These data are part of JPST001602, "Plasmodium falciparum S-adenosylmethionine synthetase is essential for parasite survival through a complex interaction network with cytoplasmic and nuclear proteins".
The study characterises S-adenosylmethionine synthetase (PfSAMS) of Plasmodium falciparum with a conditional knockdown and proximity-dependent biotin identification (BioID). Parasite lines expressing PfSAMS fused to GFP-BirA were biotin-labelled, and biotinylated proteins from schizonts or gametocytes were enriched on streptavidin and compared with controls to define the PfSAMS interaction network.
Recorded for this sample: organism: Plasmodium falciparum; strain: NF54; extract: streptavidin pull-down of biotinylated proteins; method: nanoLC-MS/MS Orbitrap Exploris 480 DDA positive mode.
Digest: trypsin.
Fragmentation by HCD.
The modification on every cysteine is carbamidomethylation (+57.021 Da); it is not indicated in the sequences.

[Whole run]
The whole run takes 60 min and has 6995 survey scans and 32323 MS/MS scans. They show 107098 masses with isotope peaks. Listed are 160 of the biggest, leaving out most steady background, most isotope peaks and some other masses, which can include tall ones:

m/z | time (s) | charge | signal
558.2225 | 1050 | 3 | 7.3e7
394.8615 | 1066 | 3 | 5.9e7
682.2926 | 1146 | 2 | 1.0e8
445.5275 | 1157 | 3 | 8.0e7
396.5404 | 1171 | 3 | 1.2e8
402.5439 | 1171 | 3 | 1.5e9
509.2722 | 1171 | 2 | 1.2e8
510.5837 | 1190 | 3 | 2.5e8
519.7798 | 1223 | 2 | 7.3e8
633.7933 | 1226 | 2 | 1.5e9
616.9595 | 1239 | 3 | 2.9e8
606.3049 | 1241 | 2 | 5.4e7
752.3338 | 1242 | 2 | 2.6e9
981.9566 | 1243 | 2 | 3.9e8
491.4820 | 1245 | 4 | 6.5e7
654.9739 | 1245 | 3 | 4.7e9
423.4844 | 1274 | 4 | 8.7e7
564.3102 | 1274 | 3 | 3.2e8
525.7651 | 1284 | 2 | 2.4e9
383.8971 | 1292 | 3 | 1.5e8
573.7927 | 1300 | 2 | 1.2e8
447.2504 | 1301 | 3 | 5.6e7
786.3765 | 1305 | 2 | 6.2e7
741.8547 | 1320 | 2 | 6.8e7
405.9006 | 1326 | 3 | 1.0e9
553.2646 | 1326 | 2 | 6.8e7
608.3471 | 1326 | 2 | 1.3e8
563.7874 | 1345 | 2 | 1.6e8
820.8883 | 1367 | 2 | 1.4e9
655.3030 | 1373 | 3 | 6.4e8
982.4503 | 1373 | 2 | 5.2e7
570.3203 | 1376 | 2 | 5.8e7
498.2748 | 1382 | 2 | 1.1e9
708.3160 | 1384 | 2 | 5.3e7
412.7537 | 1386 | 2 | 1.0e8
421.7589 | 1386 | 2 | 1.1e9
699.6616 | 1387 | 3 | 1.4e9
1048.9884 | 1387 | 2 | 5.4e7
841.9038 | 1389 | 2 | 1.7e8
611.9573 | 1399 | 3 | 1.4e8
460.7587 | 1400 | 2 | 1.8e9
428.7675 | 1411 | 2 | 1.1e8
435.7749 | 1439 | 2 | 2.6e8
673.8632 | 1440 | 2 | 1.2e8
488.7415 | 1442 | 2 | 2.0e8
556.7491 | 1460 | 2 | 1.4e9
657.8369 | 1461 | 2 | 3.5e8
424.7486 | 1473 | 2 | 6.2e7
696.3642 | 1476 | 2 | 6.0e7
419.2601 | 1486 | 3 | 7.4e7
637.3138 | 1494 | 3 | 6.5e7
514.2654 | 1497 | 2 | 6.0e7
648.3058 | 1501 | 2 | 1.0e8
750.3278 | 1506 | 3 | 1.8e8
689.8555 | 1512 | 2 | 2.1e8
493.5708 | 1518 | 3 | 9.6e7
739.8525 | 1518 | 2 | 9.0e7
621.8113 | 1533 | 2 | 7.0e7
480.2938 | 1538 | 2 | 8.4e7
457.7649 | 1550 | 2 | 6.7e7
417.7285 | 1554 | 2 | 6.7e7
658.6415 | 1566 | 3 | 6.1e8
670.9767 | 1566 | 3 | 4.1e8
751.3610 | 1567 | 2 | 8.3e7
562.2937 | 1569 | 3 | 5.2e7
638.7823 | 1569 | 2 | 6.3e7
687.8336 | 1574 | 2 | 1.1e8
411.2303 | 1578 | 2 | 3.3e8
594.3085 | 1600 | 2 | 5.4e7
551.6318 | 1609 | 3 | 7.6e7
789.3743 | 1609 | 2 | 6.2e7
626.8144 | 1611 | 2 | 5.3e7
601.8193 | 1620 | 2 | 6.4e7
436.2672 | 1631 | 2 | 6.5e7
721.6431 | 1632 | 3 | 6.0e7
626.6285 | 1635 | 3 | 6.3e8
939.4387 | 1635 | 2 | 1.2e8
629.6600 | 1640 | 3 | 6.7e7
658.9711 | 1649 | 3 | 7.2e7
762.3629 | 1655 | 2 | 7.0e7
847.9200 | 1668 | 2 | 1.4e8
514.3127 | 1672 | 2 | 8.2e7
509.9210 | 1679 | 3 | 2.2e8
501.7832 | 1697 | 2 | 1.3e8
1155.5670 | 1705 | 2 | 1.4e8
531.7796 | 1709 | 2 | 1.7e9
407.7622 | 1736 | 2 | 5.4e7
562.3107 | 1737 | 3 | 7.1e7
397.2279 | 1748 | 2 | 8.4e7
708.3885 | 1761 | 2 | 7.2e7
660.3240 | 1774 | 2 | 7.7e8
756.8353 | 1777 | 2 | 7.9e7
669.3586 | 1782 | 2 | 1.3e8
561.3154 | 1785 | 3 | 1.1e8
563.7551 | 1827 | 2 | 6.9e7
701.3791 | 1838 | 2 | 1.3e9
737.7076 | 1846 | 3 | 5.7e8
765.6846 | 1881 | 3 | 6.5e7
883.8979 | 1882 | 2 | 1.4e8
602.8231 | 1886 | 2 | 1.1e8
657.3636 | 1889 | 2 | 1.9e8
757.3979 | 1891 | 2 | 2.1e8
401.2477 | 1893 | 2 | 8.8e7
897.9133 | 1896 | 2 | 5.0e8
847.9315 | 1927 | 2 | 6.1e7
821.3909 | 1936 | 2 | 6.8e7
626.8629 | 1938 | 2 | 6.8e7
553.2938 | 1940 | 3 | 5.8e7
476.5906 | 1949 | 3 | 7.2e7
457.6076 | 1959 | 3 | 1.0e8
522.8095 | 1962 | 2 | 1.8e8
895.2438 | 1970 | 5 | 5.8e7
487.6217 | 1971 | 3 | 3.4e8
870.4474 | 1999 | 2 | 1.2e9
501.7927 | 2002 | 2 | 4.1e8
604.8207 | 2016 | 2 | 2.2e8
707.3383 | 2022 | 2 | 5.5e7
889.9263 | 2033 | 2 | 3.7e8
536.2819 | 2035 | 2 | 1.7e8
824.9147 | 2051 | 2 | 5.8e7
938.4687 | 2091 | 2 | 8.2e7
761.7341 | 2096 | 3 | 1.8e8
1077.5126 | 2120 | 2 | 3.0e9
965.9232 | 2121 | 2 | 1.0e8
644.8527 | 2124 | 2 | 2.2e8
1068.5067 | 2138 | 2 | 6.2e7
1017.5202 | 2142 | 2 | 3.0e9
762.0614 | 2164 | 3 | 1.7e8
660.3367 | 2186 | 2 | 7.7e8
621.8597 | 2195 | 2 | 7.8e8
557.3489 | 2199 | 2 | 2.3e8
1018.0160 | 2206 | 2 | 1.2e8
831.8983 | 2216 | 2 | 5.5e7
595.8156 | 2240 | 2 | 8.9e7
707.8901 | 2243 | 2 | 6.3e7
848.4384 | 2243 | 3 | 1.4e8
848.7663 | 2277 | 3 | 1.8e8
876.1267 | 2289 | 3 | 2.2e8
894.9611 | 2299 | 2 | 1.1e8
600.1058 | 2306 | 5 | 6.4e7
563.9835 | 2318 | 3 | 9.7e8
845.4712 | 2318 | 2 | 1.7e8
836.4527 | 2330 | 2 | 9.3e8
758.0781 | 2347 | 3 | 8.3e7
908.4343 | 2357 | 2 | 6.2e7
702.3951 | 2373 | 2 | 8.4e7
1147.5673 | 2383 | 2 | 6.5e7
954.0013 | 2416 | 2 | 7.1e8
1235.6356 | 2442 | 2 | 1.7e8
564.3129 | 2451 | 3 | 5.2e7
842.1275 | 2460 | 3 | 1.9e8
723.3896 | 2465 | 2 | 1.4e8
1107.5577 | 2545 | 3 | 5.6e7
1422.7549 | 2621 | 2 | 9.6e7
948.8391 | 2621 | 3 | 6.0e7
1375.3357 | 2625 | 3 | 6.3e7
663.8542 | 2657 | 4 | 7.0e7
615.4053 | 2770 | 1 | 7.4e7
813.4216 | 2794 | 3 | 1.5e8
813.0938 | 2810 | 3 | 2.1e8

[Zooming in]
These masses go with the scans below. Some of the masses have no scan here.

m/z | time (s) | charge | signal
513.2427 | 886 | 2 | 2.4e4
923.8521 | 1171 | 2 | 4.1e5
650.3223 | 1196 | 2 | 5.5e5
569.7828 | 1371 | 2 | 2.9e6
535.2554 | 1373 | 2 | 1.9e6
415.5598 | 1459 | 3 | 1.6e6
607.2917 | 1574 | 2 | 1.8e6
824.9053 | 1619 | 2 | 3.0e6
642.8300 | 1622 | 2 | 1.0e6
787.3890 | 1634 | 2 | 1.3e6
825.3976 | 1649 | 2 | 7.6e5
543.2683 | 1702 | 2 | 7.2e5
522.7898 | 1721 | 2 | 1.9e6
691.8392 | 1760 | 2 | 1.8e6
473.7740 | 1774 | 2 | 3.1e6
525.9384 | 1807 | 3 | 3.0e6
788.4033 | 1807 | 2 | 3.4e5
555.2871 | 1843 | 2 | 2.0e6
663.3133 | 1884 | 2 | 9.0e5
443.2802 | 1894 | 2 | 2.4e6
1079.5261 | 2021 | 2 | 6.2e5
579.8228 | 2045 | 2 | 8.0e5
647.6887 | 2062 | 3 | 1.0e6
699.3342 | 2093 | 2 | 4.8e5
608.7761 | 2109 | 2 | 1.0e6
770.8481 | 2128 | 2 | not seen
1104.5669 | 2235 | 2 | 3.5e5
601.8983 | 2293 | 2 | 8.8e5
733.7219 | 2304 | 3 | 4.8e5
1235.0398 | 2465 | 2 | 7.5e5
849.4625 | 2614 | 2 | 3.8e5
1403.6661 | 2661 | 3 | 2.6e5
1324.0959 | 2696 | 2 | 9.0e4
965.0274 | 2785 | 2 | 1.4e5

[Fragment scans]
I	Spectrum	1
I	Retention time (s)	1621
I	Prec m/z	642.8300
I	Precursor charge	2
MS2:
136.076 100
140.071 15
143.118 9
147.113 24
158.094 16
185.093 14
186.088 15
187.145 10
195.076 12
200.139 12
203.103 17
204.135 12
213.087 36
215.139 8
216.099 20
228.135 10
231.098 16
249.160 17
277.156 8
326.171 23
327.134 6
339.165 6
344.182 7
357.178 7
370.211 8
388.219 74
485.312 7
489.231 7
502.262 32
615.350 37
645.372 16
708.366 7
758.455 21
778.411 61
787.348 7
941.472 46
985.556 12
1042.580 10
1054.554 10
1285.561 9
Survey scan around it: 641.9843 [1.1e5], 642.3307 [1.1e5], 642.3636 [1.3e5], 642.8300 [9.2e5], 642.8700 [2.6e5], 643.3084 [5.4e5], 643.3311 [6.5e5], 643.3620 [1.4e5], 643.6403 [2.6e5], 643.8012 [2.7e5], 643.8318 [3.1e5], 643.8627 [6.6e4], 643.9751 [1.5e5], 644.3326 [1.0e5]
Peak annotations:
- 147.113: y1 +K
- 204.135: y2 +G
- 388.219: y4 +PS
- 502.262: y5 +N
- 615.350: y6 +L
- 778.411: y7 +Y
- 941.472: y8 +Y
- 1054.554: y9 +L
- 231.098: b2 +ET
- 344.182: b3 +L
- 370.211: y4-H2O
- 213.087: b2-H2O
- 326.171: b3-H2O
- 489.231: b4-H2O
- 203.103: a2
- 185.093: internal-PS
- 187.145: internal-TL-CO
- 200.139: internal-LN-CO
- 215.139: internal-TL
- 228.135: internal-LN
- 249.160: internal-LY-CO
- 277.156: internal-LY
- 327.134: internal-YY
- 136.076: immonium Y
Proposed peptides:
1) ETLYYLNPSGK, secure

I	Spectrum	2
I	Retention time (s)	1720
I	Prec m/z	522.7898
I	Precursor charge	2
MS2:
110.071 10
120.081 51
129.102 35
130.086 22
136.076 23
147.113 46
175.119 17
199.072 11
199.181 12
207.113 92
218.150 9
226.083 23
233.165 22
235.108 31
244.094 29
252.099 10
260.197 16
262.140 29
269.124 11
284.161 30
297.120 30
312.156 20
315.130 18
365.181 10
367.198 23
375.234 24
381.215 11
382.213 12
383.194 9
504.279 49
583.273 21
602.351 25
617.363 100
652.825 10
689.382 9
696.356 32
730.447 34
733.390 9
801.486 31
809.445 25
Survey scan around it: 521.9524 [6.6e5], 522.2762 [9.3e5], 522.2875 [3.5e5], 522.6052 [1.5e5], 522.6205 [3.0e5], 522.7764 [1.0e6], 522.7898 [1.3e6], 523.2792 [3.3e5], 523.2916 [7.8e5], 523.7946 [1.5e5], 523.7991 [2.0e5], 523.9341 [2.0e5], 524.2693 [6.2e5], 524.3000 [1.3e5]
Peak annotations:
- 175.119: y1 +R
- 375.234: y3 +LS
- 504.279: y4 +E
- 617.363: y5 +L
- 730.447: y6 +L
- 801.486: y7 +A
- 244.094: b2 +EN
- 315.130: b3 +A
- 226.083: b2-H2O
- 297.120: b3-H2O
Proposed peptides:
1) ENALLELSR, secure

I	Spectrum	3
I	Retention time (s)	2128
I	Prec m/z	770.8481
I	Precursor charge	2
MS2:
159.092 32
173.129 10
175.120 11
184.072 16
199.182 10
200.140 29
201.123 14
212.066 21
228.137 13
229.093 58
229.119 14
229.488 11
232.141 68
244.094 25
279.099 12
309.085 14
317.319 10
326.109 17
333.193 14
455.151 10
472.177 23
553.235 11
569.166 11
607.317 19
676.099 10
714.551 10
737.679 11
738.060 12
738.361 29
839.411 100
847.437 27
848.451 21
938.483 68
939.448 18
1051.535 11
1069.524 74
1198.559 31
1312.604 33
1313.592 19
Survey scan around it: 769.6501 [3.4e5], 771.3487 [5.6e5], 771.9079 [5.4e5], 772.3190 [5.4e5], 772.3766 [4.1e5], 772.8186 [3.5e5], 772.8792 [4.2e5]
Peak annotations:
- 175.120: y1 +R
- 232.141: y2 +G
- 607.317: y5 +LFD
- 738.361: y6 +M
- 839.411: y7 +T
- 938.483: y8 +V
- 1069.524: y9 +M
- 1198.559: y10 +E
- 1312.604: y11 +N
- 229.093: b2 +NN
- 472.177: b4 +NE
- 212.066: b2-NH3
- 326.109: b3-NH3
- 455.151: b4-NH3
- 173.129: internal-VT-CO
- 201.123: internal-VT
- 244.094: internal-NE
Proposed peptides:
1) NNNEMVTMLFDGR, secure

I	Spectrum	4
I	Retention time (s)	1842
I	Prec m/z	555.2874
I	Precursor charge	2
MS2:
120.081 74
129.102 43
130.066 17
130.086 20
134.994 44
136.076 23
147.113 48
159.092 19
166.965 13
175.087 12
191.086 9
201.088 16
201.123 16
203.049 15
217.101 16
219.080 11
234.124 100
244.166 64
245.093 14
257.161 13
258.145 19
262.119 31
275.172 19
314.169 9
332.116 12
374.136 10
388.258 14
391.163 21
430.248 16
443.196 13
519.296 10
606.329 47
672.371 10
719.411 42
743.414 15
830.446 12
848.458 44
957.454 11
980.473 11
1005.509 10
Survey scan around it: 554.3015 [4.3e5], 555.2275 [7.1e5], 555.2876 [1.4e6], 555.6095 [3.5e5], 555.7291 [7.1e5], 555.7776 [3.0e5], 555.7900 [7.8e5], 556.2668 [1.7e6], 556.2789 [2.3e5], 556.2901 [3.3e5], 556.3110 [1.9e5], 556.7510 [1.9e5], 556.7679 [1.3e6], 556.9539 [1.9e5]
Peak annotations:
- 147.113: y1 +K
- 275.172: y2 +Q
- 388.258: y3 +L
- 519.296: y4 +M
- 606.329: y5 +S
- 719.411: y6 +I
- 848.458: y7 +E
- 262.119: b2 +NF
- 391.163: b3 +E
- 129.102: y1-H2O
- 130.086: y1-NH3
- 257.161: y2-H2O
- 258.145: y2-NH3
- 830.446: y7-H2O
- 245.093: b2-NH3
- 374.136: b3-NH3
- 234.124: a2
- 191.086: internal-SM-CO
- 201.123: internal-IS
- 219.080: internal-SM
- 120.081: immonium F
Proposed peptides:
1) NFEISMLQK, secure

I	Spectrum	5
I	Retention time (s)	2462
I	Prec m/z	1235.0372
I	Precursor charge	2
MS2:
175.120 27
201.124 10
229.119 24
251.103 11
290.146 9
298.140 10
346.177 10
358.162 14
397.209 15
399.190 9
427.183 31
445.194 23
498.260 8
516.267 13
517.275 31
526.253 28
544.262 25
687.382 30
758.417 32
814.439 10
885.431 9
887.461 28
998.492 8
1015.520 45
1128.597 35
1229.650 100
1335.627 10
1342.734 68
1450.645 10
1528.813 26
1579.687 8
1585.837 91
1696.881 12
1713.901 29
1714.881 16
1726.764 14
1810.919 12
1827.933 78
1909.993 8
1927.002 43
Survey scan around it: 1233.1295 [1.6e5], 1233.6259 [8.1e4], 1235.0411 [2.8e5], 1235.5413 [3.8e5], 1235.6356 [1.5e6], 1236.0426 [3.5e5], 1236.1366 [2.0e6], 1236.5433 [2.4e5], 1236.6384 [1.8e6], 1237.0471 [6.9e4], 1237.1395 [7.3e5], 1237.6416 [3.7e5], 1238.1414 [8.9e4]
Peak annotations:
- 814.439: y6
- 1335.627: y11
- 1450.645: y12 +D
- 1579.687: y13 +E
- 1726.764: y14 +F
- 251.103: b2 +YS
- 346.177: b3-H2O
Proposed peptides:
1) YSIESYFEDGDSFDYYEVLK, probable
Another precursor seems to contribute: VEESVVNQGWITLQEAGINLDR, 2+, precursor 1235.64. Ions: y1 175.120, b2 229.119, y2 290.146, b3 358.162, b4 445.194, y4 517.275, b5 544.262, y6 687.382, y7 758.417, b8 885.431, y8 887.461, y9 1015.520, y11 1229.650, y12 1342.734, y13 1528.813, y14 1585.837, y15 1713.901, y17 1927.002

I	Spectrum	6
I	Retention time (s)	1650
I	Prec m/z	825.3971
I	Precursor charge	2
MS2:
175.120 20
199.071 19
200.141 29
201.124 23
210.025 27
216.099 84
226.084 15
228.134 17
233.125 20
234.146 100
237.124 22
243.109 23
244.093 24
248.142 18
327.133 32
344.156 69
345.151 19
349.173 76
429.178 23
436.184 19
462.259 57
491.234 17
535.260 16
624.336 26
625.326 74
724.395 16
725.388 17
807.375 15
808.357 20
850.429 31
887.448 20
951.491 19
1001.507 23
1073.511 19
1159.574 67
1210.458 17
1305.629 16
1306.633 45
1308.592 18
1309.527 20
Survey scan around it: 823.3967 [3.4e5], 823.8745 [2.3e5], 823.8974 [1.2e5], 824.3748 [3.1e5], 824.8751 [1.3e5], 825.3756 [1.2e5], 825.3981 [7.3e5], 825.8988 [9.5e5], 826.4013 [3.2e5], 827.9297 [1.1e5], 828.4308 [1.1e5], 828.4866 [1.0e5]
Peak annotations:
- 234.146: y2 +SK
- 349.173: y3 +N[+0.9840]
- 462.259: y4 +L
- 625.326: y5 +Y
- 724.395: y6 +V
- 887.448: y7 +Y
- 1001.507: y8 +N
- 1159.574: y10 +GT
- 1306.633: y11 +F
- 216.099: b2 +TN
- 344.156: b3 +Q
- 491.234: b4 +F
- 199.071: b2-NH3
- 327.133: b3-NH3
- 243.109: internal-NQ
- 436.184: internal-GTNY
Proposed peptides:
1) TNQFGTNYVYLN[+0.9840]SK, secure

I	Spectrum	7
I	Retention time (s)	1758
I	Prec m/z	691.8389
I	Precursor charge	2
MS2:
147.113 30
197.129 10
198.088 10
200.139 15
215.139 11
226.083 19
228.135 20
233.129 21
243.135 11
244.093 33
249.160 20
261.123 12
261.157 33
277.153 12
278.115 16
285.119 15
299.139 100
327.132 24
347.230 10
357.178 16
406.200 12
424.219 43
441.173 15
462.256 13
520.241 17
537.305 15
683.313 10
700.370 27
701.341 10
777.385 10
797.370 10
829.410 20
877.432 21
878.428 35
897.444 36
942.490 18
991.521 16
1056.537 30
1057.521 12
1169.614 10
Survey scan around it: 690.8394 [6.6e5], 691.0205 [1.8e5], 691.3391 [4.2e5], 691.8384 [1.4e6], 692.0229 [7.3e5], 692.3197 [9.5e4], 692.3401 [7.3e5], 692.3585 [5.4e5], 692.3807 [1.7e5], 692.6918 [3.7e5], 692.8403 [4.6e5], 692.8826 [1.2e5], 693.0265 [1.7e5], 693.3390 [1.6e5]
Peak annotations:
- 147.113: y1 +K
- 261.157: y2 +N
- 424.219: y3 +Y
- 537.305: y4 +I
- 700.370: y5 +Y
- 829.410: y6 +E
- 942.490: y7 +L
- 1056.537: y8 +N
- 327.132: b2 +YY
- 441.173: b3 +N
- 683.313: b5 +LE
- 406.200: y6-H2O++
- 299.139: a2
- 200.139: internal-NL-CO
- 215.139: internal-LE-CO
- 228.135: internal-NL
- 243.135: internal-LE
- 249.160: internal-YI-CO
- 277.153: internal-YI
- 278.115: internal-YN
- 357.178: internal-NLE
- 520.241: internal-YNLE
Proposed peptides:
1) YYNLEYIYNK, secure

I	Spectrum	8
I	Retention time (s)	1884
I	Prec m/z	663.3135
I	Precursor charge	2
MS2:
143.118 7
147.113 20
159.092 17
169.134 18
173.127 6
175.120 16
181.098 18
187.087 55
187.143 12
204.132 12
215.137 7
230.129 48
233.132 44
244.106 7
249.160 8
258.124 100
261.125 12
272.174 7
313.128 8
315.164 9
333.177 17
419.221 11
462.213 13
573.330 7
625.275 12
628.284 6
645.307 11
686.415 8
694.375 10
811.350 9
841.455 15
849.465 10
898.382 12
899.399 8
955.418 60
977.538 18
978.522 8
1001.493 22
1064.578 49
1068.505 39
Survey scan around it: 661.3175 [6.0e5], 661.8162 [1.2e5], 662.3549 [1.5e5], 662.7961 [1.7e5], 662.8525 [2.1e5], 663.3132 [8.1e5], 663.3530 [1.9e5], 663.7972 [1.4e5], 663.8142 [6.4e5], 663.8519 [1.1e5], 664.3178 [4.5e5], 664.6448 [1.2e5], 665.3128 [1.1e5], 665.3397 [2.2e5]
Peak annotations:
- 147.113: y1 +K
- 204.132: y2 +G
- 333.177: y3 +E
- 462.213: y4 +E
- 625.275: y5 +Y
- 811.350: y6 +W
- 898.382: y7 +S
- 955.418: y8 +G
- 1068.505: y9 +I
- 258.124: b2 +AW
- 315.164: y3-H2O
- 230.129: a2
- 159.092: immonium W
Proposed peptides:
1) AWIGSWYEEGK, secure

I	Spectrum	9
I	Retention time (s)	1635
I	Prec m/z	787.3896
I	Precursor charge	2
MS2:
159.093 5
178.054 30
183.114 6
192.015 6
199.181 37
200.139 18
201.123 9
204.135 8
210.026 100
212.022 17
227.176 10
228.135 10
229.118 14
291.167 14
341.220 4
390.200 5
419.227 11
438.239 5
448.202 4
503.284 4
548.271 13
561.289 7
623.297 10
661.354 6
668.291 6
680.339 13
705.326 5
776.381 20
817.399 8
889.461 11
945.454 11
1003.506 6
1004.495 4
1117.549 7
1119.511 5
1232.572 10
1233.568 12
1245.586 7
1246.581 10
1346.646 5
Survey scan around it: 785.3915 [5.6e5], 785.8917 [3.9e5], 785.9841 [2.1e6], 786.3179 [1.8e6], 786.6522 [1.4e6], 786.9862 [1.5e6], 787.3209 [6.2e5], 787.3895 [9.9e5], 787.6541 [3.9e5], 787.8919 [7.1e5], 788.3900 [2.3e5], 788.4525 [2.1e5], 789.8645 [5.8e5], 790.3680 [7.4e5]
Peak annotations:
- 419.227: y4
- 548.271: y5 +E
- 661.354: y6 +I
- 776.381: y7 +D
- 889.461: y8 +I
- 1003.506: y9 +N
- 1117.549: y10 +N
- 1232.572: y11 +D
- 229.118: b2 +LD
- 668.291: b6-NH3
- 201.123: a2
- 1233.568: y11 isotope
Proposed peptides:
1) LDIDNNIDIEGTNK, secure

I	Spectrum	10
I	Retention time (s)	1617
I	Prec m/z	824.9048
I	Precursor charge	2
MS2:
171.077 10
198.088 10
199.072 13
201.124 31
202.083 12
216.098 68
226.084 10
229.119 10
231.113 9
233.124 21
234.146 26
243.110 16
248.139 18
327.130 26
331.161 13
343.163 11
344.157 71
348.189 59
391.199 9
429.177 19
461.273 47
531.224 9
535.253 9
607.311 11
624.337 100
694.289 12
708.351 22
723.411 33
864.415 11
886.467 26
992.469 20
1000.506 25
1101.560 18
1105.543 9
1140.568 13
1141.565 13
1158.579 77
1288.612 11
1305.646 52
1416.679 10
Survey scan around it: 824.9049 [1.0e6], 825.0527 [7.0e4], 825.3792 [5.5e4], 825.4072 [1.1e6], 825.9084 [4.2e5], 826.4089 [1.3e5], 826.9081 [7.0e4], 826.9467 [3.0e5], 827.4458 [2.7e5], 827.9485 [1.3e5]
Compared with scan 6, the neutral mass is about 0.98 Da lighter. The peaks in common include that scan's b2, b3 and y2. Moved by the same mass: that scan's y3 to 348.189, y4 to 461.273, y5 to 624.337, y6 to 723.411, y7 to 886.467.
Peak annotations:
- 234.146: y2 +SK
- 348.189: y3 +N
- 461.273: y4 +L
- 624.337: y5 +Y
- 723.411: y6 +V
- 886.467: y7 +Y
- 1000.506: y8 +N
- 1101.560: y9 +T
- 1158.579: y10 +G
- 1305.646: y11 +F
- 216.098: b2 +TN
- 344.157: b3 +Q
- 331.161: y3-NH3
- 607.311: y5-NH3
- 1140.568: y10-H2O
- 1141.565: y10-NH3
- 1416.679: y12-NH3
- 708.351: y12-H2O++
- 198.088: b2-H2O
- 199.072: b2-NH3
- 327.130: b3-NH3
- 531.224: b5-NH3
- 202.083: internal-NS
- 243.110: internal-NQ
- 391.199: internal-YLN
Proposed peptides:
1) TNQFGTNYVYLNSK, secure

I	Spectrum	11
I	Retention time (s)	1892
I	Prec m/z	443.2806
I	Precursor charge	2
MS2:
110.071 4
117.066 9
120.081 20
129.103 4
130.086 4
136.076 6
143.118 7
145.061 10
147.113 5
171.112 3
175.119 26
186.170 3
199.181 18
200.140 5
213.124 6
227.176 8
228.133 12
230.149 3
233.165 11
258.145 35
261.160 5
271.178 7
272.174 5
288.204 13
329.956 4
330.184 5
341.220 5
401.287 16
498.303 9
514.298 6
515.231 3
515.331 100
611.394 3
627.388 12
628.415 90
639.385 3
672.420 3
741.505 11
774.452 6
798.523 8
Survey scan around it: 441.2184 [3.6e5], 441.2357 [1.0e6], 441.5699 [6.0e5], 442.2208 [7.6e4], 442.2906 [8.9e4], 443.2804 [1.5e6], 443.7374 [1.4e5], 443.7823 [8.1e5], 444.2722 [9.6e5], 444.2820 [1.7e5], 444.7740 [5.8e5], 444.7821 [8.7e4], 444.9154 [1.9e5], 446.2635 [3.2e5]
Peak annotations:
- 175.119: y1 +R
- 288.204: y2 +I
- 401.287: y3 +I
- 515.331: y4 +N
- 628.415: y5 +I
- 741.505: y6 +L
- 798.523: y7 +G
- 145.061: b2 +SG
- 258.145: b3 +L
- 271.178: y2-NH3
- 498.303: y4-NH3
- 611.394: y5-NH3
- 117.066: a2
- 230.149: a3
- 143.118: internal-GL-CO
- 171.112: internal-GL
- 199.181: internal-LI-CO
- 200.140: internal-IN-CO
- 227.176: internal-LI
- 228.133: internal-IN
- 341.220: internal-LIN
Proposed peptides:
1) SGLINIIR, secure

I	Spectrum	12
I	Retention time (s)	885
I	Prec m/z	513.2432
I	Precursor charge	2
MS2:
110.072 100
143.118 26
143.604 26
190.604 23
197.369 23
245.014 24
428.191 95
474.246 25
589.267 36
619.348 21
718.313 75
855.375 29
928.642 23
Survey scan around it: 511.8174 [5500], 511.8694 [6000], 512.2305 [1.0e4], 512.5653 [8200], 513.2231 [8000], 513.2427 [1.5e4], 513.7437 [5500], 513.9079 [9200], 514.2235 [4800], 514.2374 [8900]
Peak annotations:
- 474.246: y4
- 589.267: y5 +D
- 718.313: y6 +E
- 855.375: y7 +H
- 428.191: y7++
- 143.118: a2
- 110.072: immonium H
Proposed peptides:
1) GIHEDNANR, secure

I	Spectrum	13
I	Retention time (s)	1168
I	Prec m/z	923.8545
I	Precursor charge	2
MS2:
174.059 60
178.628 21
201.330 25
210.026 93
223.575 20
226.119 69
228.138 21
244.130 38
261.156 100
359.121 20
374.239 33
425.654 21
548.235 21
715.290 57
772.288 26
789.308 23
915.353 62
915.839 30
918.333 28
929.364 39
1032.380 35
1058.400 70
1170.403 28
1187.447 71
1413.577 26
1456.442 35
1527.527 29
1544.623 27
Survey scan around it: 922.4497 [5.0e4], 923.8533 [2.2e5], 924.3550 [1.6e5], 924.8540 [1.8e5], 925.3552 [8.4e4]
Peak annotations: no ion series assigned
Proposed peptides: no peptide assigned

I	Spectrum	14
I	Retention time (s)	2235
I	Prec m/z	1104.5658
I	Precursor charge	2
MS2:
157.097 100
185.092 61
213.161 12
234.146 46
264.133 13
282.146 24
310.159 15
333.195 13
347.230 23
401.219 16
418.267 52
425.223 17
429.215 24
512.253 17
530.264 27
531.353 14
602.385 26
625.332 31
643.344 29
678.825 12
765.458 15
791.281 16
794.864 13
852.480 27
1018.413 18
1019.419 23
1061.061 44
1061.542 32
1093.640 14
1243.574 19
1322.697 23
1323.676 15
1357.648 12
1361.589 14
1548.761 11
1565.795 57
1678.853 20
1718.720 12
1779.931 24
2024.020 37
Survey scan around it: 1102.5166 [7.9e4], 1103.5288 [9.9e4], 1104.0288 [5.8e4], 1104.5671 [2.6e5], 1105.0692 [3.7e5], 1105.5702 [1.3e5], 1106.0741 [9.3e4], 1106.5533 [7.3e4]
Peak annotations:
- 234.146: y2 +SK
- 347.230: y3 +L
- 418.267: y4 +A
- 531.353: y5 +I
- 602.385: y6 +A
- 765.458: y7 +Y
- 852.480: y8 +S
- 1093.640: y10 +QL
- 1322.697: y12 +ND
- 1565.795: y14 +NE
- 1678.853: y15 +I
- 1779.931: y16 +T
- 2024.020: y18 +PF
- 1061.061: y19++ +P
- 185.092: b2 +SP
- 282.146: b3 +P
- 429.215: b4 +F
- 530.264: b5 +T
- 643.344: b6 +I
- 1243.574: b11
- 1548.761: y14-NH3
- 264.133: b3-H2O
- 512.253: b5-H2O
- 625.332: b6-H2O
- 157.097: a2
- 401.219: a4
Proposed peptides:
1) SPPFTINENDQLSYAIALSK, secure

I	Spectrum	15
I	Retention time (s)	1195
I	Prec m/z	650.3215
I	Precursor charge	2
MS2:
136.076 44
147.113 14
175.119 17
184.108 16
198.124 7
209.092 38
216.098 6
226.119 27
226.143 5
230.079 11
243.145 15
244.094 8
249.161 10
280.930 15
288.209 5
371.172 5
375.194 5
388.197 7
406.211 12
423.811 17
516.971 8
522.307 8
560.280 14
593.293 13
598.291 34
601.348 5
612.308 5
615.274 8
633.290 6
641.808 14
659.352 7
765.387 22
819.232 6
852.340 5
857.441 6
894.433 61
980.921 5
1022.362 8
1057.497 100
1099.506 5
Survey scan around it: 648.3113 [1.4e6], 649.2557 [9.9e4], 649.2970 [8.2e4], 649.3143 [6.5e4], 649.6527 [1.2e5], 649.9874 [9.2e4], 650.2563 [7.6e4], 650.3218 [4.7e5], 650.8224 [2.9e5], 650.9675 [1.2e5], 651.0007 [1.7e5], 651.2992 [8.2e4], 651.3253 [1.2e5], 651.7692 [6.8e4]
Peak annotations:
- 175.119: y1 +R
- 522.307: y4 +SFI
- 765.387: y6 +NE
- 894.433: y7 +E
- 1057.497: y8 +Y
- 593.293: y9++ +K
- 243.145: b2 +NK
- 406.211: b3 +Y
- 226.119: b2-NH3
- 388.197: b3-H2O
- 641.808: precursor-NH3++
- 216.098: internal-EN-CO
- 244.094: internal-EN
- 136.076: immonium Y
Proposed peptides:
1) NKYENESFIR, secure

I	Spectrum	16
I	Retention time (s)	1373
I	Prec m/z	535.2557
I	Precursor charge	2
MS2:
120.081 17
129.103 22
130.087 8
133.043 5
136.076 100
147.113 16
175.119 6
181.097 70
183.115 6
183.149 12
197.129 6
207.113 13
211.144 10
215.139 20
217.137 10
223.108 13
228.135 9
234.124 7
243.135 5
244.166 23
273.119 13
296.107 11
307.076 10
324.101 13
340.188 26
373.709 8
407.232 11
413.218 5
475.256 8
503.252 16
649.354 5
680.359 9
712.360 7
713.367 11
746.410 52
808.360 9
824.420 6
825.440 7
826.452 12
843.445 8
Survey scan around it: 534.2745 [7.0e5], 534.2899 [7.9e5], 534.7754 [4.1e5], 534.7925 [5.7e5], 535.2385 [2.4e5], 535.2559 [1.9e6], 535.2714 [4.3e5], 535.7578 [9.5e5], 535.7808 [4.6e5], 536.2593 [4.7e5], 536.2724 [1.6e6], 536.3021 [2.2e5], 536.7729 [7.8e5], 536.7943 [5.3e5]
Peak annotations:
- 147.113: y1 +K
- 244.166: y2 +P
- 407.232: y3 +Y
- 649.354: y5 +IE
- 746.410: y6 +P
- 373.709: y6++
- 324.101: b2 +YC
- 129.103: y1-H2O
- 130.087: y1-NH3
- 296.107: a2
- 340.188: internal-PIE
- 503.252: internal-PIEY
- 133.043: immonium C(cam)
- 136.076: immonium Y
Proposed peptides:
1) YCPIEYPK, secure

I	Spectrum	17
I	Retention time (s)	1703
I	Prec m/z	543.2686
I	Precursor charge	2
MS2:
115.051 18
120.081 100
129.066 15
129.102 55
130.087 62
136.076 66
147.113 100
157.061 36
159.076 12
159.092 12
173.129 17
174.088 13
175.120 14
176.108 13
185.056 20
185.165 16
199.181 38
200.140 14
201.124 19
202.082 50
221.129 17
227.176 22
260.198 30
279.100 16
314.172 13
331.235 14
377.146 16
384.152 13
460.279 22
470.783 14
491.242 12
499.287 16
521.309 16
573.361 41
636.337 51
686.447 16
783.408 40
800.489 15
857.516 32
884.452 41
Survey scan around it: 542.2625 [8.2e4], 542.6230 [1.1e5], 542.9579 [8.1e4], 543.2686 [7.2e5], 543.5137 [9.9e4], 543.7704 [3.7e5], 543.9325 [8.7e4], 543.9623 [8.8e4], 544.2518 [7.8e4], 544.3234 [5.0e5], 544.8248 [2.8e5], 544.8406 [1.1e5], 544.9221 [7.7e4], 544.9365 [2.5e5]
Peak annotations:
- 147.113: y1 +K
- 260.198: y2 +I
- 521.309: y4 +NF
- 636.337: y5 +D
- 783.408: y6 +F
- 884.452: y7 +T
- 202.082: b2 +SN
- 129.102: y1-H2O
- 130.087: y1-NH3
- 491.242: y8-NH3++
- 185.056: b2-NH3
- 174.088: a2
- 377.146: internal-FDN
- 120.081: immonium F
Proposed peptides:
1) SNTFDNFIK, secure

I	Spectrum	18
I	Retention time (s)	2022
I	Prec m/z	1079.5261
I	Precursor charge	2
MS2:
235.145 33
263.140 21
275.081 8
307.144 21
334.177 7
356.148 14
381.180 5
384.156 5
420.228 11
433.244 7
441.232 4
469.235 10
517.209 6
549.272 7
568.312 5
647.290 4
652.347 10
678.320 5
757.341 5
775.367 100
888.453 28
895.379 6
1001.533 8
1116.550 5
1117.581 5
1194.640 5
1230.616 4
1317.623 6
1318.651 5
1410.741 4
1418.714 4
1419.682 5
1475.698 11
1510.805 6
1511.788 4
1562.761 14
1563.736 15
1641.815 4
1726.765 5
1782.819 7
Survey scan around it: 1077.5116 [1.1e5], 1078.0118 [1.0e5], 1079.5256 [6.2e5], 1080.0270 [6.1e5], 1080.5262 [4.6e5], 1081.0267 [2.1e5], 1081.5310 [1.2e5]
Peak annotations:
- 307.144: y2 +CK
- 420.228: y3 +I
- 549.272: y4 +E
- 678.320: y5 +E
- 775.367: y6 +P
- 888.453: y7 +L
- 1001.533: y8 +I
- 1116.550: y9 +D
- 1230.616: y10 +N
- 1317.623: y11 +S
- 1475.698: y13 +GT
- 1562.761: y14 +S
- 1782.819: y16 +GY
- 263.140: b2 +YV
- 433.244: b4 +LG
- 757.341: y6-H2O
- 235.145: a2
- 334.177: internal-LGY
- 356.148: internal-PEE
Proposed peptides:
1) YVLGYSGTSNDILPEEICK, secure

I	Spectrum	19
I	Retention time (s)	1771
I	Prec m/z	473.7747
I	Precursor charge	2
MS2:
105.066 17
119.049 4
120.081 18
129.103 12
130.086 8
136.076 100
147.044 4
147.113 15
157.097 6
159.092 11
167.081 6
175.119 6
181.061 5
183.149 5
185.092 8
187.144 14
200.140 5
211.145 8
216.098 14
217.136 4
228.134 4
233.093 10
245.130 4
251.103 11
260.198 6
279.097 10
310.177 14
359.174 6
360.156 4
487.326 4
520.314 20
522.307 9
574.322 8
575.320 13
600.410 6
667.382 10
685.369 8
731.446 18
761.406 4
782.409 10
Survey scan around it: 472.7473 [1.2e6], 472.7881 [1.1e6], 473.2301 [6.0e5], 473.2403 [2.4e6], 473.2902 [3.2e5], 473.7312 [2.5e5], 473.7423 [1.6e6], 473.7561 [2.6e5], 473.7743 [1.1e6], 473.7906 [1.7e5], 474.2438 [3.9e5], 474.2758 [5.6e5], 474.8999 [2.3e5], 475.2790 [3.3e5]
Peak annotations:
- 147.113: y1 +K
- 260.198: y2 +L
- 487.326: y4 +NL
- 600.410: y5 +I
- 731.446: y6 +M
- 216.098: b2 +SQ
- 129.103: y1-H2O
- 130.086: y1-NH3
Proposed peptides:
1) SQMINLLK, secure

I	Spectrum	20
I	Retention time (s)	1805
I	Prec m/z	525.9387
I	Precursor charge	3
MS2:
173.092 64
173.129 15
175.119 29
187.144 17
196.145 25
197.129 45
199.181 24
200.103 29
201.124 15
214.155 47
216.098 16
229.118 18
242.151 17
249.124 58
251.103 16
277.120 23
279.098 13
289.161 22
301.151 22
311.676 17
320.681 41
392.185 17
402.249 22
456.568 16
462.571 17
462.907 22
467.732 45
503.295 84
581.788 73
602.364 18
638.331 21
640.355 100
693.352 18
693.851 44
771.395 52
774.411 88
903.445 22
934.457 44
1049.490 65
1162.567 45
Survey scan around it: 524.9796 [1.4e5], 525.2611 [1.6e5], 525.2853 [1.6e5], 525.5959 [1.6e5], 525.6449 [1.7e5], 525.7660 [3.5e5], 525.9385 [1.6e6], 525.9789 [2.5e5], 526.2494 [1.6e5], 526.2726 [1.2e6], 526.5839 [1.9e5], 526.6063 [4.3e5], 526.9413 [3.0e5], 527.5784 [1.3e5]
Peak annotations:
- 175.119: y1 +R
- 289.161: y2 +N
- 402.249: y3 +I
- 503.295: y4 +T
- 640.355: y5 +H
- 320.681: y5++
- 771.395: y6 +M
- 934.457: y7 +Y
- 467.732: y7++
- 1049.490: y8 +D
- 1162.567: y9 +L
- 581.788: y9++
- 638.331: y10++ +I
- 173.092: b2 +TA
- 301.151: b3 +Q
- 311.676: y5-H2O++
- 693.352: y11-H2O++
- 693.851: y11-NH3++
- 200.103: internal-AQ
- 201.124: internal-LD-CO
- 214.155: internal-QI-CO
- 229.118: internal-LD
- 242.151: internal-QI
- 251.103: internal-DY-CO
- 279.098: internal-DY
- 392.185: internal-LDY
Proposed peptides:
1) TAQILDYMHTINR, secure

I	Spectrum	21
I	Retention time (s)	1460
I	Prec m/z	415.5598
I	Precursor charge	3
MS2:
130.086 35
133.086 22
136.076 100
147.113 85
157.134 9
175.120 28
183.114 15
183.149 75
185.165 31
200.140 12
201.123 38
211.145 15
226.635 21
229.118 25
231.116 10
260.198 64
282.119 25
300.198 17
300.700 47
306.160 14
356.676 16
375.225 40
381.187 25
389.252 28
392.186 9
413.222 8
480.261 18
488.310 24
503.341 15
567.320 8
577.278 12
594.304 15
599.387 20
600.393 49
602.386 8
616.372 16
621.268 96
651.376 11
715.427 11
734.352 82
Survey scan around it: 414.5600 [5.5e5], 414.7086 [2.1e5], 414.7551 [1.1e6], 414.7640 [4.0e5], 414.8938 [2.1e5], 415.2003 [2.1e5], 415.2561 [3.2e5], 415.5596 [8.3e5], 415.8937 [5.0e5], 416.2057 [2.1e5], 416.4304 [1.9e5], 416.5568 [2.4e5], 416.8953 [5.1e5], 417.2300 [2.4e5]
Peak annotations:
- 147.113: y1 +K
- 260.198: y2 +I
- 375.225: y3 +D
- 488.310: y4 +I
- 651.376: y5 +Y
- 282.119: b3 +GSH
- 381.187: b4 +V
- 480.261: b5 +V
- 594.304: b6 +N
- 130.086: y1-NH3
- 577.278: b6-NH3
- 136.076: immonium Y
Proposed peptides:
1) GSHVVNYIDIK, secure

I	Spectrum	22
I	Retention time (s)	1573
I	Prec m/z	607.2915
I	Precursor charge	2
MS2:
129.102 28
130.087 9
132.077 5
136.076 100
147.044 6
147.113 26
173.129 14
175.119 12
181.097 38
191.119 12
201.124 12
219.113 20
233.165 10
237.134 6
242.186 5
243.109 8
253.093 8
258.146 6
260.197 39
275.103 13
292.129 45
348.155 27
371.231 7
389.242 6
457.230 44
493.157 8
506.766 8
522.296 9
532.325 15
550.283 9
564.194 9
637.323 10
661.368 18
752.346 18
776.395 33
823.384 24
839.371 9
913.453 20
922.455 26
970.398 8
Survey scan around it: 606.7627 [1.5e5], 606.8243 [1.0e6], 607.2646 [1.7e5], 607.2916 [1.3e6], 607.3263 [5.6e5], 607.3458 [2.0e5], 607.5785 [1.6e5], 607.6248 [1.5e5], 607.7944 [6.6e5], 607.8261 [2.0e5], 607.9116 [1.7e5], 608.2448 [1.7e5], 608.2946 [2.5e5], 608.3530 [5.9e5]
Peak annotations:
- 147.113: y1 +K
- 260.197: y2 +I
- 522.296: y4 +FD
- 637.323: y5 +D
- 752.346: y6 +N[+0.9840]
- 823.384: y7 +A
- 922.455: y8 +V
- 292.129: b2 +YQ
- 129.102: y1-H2O
- 130.087: y1-NH3
- 242.186: y2-H2O
- 275.103: b2-NH3
- 493.157: internal-N[+0.9840]DFD
- 136.076: immonium Y
Proposed peptides:
1) YQVAN[+0.9840]DFDIK, secure

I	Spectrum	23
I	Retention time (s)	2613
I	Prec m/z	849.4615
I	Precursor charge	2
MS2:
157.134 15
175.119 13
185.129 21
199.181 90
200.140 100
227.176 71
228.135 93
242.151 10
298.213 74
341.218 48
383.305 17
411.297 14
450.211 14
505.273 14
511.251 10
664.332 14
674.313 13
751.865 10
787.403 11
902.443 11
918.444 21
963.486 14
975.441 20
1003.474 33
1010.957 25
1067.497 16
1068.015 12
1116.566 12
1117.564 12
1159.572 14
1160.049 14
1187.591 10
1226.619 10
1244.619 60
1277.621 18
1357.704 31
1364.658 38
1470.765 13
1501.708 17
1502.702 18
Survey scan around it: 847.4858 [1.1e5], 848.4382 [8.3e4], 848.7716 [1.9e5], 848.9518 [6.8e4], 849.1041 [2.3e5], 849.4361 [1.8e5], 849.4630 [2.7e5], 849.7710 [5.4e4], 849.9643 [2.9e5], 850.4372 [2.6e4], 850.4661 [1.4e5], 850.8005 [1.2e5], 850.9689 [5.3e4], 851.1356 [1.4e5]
Peak annotations:
- 511.251: y4
- 674.313: y5 +Y
- 787.403: y6 +L
- 1003.474: y8 +TD
- 1116.566: y9 +I
- 1187.591: y10 +A
- 1244.619: y11 +G
- 1357.704: y12 +L
- 1470.765: y13 +I
- 228.135: b2 +NI
- 341.218: b3 +I
- 1226.619: y11-H2O
- 200.140: a2
- 157.134: internal-AI-CO
- 185.129: internal-AI
- 242.151: internal-LGA
- 1117.564: y9 isotope
Proposed peptides:
1) NIILGAITDLYNSYK, secure
Another precursor seems to contribute: LIALLANGEFHSGEQLGETLGMSR, 3+, precursor 848.44. Ions: y1 175.119, b2 227.176, b3 298.213, b4 411.297, y4 450.211, y12 1277.621, y13 1364.658, y14 1501.708

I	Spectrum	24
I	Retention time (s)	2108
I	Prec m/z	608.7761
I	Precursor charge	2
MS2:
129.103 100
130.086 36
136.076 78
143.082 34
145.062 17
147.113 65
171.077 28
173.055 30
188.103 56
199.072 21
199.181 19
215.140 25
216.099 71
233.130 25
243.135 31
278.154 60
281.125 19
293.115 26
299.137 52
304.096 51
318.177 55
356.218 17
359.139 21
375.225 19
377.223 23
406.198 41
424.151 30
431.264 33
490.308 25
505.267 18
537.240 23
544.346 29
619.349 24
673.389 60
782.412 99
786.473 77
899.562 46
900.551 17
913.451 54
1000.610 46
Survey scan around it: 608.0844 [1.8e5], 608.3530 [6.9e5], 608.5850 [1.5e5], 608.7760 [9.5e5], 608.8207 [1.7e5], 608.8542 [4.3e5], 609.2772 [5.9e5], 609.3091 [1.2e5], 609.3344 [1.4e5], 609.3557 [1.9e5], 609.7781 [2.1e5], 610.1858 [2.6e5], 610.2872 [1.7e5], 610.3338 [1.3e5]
Peak annotations:
- 147.113: y1 +K
- 278.154: y2 +M
- 377.223: y3 +V
- 490.308: y4 +L
- 619.349: y5 +E
- 782.412: y6 +Y
- 913.451: y7 +M
- 173.055: b2 +N[+0.9840]G
- 304.096: b3 +M
- 129.103: y1-H2O
- 130.086: y1-NH3
- 145.062: a2
- 406.198: internal-YEL
- 424.151: internal-MYE
- 505.267: internal-YELV
- 537.240: internal-MYEL
- 136.076: immonium Y
Proposed peptides:
1) N[+0.9840]GMMYELVMK, secure

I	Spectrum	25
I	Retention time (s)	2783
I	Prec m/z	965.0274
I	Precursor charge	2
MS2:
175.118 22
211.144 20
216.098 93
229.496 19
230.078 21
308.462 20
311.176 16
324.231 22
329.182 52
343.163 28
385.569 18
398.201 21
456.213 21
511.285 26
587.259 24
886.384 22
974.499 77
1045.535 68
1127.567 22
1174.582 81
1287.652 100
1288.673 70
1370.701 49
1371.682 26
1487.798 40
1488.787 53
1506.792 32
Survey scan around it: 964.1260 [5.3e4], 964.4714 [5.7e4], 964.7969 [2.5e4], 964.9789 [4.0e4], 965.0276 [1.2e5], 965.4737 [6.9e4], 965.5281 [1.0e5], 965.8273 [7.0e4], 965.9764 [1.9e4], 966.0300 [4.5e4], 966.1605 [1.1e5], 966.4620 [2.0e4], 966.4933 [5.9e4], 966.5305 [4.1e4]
Peak annotations:
- 175.118: y1 +R
- 974.499: y8
- 1045.535: y9 +A
- 1174.582: y10 +E
- 1287.652: y11 +I
- 1487.798: y13 +SI
- 216.098: b2 +TN
- 329.182: b3 +I
- 311.176: b3-H2O
- 511.285: b5-H2O
Proposed peptides:
1) TNILSIIEAPTVIEEMR, secure

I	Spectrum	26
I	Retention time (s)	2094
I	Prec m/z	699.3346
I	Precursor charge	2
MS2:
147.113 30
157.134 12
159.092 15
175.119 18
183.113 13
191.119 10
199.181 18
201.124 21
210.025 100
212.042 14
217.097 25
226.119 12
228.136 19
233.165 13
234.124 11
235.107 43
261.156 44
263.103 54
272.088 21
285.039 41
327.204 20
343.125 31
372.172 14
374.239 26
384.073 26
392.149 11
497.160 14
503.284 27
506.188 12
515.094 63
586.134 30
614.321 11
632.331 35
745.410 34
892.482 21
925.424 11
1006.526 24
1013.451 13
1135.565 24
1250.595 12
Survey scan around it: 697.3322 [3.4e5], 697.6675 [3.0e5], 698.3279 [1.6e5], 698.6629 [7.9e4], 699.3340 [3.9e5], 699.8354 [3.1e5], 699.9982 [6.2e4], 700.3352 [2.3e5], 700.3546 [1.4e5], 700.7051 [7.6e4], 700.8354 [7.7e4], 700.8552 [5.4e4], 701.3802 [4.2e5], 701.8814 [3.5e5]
Peak annotations:
- 147.113: y1 +K
- 261.156: y2 +N
- 374.239: y3 +L
- 503.284: y4 +E
- 632.331: y5 +E
- 745.410: y6 +L
- 892.482: y7 +F
- 1006.526: y8 +N
- 1135.565: y9 +E
- 1250.595: y10 +D
- 263.103: b2 +FD
- 392.149: b3 +E
- 506.188: b4 +N
- 614.321: y5-H2O
- 235.107: a2
- 228.136: internal-LN
Proposed peptides:
1) FDENFLEELNK, secure

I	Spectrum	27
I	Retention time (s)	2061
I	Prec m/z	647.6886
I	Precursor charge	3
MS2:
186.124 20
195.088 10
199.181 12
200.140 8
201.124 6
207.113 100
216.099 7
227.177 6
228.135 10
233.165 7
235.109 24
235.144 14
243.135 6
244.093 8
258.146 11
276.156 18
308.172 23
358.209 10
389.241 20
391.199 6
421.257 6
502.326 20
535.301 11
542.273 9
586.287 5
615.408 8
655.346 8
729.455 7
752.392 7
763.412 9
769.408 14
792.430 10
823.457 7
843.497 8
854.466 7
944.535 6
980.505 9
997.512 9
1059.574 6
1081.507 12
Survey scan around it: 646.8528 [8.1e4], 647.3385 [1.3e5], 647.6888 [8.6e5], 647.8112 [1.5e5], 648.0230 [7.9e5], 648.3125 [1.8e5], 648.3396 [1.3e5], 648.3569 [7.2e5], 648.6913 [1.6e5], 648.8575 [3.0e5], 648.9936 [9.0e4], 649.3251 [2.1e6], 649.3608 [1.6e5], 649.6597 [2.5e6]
Peak annotations:
- 276.156: y2 +EK
- 389.241: y3 +I
- 502.326: y4 +I
- 615.408: y5 +I
- 729.455: y6 +N
- 843.497: y7 +N
- 944.535: y8 +T
- 1059.574: y9 +D
- 235.109: b2 +SF
- 542.273: b5 +IGH
- 769.408: b7 +IN
- 997.512: b9 +LD
- 258.146: y2-H2O
- 207.113: a2
- 195.088: internal-GH
- 199.181: internal-II-CO
- 200.140: internal-IN-CO
- 216.099: internal-TN
- 227.177: internal-II
- 228.135: internal-IN
- 243.135: internal-IE
- 308.172: internal-IGH
- 421.257: internal-IGHI
Proposed peptides:
1) SFIGHINLDTNNIIIEK, secure

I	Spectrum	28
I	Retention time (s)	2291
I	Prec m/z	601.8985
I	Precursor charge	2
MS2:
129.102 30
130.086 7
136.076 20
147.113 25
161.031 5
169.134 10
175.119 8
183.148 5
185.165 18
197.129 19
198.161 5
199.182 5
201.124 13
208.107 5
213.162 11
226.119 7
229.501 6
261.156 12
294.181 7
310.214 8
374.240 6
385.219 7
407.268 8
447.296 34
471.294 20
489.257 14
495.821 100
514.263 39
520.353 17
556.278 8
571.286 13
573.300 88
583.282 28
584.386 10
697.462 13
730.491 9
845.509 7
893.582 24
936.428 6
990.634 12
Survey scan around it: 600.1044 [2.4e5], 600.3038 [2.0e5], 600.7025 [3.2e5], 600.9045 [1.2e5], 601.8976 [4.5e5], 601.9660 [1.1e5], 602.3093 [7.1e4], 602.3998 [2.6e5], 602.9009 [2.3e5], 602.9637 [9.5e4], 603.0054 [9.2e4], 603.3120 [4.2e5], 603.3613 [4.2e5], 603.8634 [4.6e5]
Peak annotations:
- 147.113: y1 +K
- 261.156: y2 +N
- 374.240: y3 +L
- 471.294: y4 +P
- 584.386: y5 +L
- 697.462: y6 +I
- 893.582: y8 +PV
- 447.296: y8++
- 990.634: y9 +P
- 495.821: y9++
- 213.162: b2 +VL
- 310.214: b3 +P
- 407.268: b4 +P
- 129.102: y1-H2O
- 130.086: y1-NH3
- 185.165: a2
- 169.134: internal-PV-CO
- 197.129: internal-PV
- 294.181: internal-PPV
- 520.353: internal-PPVIL
Proposed peptides:
1) VLPPVILPLNK, secure

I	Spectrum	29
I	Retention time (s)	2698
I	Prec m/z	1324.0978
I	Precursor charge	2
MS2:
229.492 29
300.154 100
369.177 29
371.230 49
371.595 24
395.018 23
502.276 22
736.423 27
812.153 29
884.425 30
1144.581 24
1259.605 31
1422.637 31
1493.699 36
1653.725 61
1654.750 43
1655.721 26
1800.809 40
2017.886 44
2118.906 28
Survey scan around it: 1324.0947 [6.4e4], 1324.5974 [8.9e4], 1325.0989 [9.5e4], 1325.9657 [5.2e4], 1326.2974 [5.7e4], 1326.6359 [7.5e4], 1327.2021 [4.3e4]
Peak annotations:
- 736.423: y6
- 1144.581: y9 +MNY
- 1259.605: y10 +D
- 1422.637: y11 +Y
- 1493.699: y12 +A
- 1653.725: y13 +C
- 1800.809: y14 +F
- 300.154: b3 +IAD
Proposed peptides:
1) IADVMTSEFCAYDMNYFIESIK, probable

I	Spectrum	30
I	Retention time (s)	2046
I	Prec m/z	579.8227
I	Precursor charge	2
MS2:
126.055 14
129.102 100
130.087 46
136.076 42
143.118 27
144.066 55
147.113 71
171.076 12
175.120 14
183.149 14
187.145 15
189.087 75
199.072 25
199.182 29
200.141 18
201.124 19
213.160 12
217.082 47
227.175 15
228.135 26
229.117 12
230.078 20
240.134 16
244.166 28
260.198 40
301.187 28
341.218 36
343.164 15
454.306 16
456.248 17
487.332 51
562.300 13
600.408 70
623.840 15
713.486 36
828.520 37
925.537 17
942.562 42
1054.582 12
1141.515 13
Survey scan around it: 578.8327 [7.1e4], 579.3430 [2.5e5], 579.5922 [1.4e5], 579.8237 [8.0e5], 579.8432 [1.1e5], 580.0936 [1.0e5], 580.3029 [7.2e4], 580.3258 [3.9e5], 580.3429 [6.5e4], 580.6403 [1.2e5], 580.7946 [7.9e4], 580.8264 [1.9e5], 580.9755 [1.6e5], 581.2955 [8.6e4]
Peak annotations:
- 147.113: y1 +K
- 260.198: y2 +I
- 600.408: y5 +INI
- 828.520: y7 +DL
- 942.562: y8 +N
- 217.082: b2 +DT
- 129.102: y1-H2O
- 130.087: y1-NH3
- 925.537: y8-NH3
- 199.072: b2-H2O
- 189.087: a2
- 199.182: internal-LI-CO
- 200.141: internal-IN-CO
- 201.124: internal-DL-CO
- 227.175: internal-LI
- 228.135: internal-IN
- 229.117: internal-DL
- 230.078: internal-ND
- 341.218: internal-LIN
- 343.164: internal-NDL
- 454.306: internal-LINI
- 456.248: internal-NDLI
Proposed peptides:
1) DTNDLINIIK, secure

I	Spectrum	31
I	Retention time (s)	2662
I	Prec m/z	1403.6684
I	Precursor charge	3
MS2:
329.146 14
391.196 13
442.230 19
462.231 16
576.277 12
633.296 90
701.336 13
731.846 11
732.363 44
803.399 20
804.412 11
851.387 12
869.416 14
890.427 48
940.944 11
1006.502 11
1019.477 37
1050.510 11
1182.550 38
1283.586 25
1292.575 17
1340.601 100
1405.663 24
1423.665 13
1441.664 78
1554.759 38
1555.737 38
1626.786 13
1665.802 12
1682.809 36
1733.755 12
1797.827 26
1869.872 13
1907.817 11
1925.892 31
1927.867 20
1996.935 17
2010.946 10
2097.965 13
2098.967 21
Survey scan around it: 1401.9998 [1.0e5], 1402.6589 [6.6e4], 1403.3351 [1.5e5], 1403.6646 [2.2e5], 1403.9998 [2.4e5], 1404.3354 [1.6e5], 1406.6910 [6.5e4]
Peak annotations: no ion series assigned
Proposed peptides: no reliable match

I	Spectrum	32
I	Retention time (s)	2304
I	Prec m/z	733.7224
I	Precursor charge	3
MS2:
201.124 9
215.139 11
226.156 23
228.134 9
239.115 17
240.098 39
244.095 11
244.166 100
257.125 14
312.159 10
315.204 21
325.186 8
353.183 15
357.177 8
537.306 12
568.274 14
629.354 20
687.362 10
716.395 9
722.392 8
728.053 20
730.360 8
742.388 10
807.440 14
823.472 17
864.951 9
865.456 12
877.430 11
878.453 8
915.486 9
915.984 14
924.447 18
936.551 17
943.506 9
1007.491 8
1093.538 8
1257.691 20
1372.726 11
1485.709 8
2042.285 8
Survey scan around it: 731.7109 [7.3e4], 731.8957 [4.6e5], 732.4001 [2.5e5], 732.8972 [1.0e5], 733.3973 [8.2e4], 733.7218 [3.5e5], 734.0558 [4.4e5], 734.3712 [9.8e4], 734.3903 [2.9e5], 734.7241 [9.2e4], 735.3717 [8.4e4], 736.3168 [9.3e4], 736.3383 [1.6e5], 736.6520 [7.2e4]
Peak annotations:
- 244.166: y2 +PK
- 315.204: y3 +A
- 823.472: y7
- 936.551: y8 +L
- 537.306: y9++ +H
- 1257.691: y11 +PS
- 629.354: y11++
- 1372.726: y12 +D
- 807.440: y14++ +LQ
- 864.951: y15++ +D
- 257.125: b2 +QQ
- 226.156: y2-H2O
- 742.388: y13-NH3++
- 239.115: b2-H2O
- 240.098: b2-NH3
- 353.183: b3-NH3
- 568.274: b5-H2O
- 924.447: b8-H2O
- 730.360: b13-H2O++
- 877.430: b15-H2O++
- 215.139: internal-LT
- 244.095: internal-QD
- 357.177: internal-DLQ
- 865.456: y15++ isotope
Proposed peptides:
1) QQLTDLQDPSHLTFFLAPK, secure

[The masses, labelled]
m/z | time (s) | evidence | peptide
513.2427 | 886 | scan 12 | GIHEDNANR
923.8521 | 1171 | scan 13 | unlabelled
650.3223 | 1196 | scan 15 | NKYENESFIR
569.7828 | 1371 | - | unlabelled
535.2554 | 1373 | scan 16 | YCPIEYPK
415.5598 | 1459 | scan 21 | GSHVVNYIDIK
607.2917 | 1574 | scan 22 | YQVAN[+0.9840]DFDIK
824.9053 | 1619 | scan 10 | TNQFGTNYVYLNSK
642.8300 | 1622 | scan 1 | ETLYYLNPSGK
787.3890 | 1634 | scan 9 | LDIDNNIDIEGTNK
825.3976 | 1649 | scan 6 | TNQFGTNYVYLN[+0.9840]SK
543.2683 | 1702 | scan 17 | SNTFDNFIK
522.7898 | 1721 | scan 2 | ENALLELSR
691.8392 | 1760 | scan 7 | YYNLEYIYNK
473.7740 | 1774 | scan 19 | SQMINLLK
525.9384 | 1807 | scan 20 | TAQILDYMHTINR
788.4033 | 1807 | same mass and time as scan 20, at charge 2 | TAQILDYMHTINR
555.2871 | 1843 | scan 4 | NFEISMLQK
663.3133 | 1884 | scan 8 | AWIGSWYEEGK
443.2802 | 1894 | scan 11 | SGLINIIR
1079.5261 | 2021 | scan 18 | YVLGYSGTSNDILPEEICK
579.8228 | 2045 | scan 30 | DTNDLINIIK
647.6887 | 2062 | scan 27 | SFIGHINLDTNNIIIEK
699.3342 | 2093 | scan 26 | FDENFLEELNK
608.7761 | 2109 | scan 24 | N[+0.9840]GMMYELVMK
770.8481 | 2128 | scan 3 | NNNEMVTMLFDGR
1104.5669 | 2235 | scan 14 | SPPFTINENDQLSYAIALSK
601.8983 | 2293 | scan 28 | VLPPVILPLNK
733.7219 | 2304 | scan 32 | QQLTDLQDPSHLTFFLAPK
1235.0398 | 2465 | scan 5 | YSIESYFEDGDSFDYYEVLK
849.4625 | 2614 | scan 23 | NIILGAITDLYNSYK
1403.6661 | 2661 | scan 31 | unlabelled
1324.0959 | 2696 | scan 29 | IADVMTSEFCAYDMNYFIESIK
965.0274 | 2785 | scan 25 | TNILSIIEAPTVIEEMR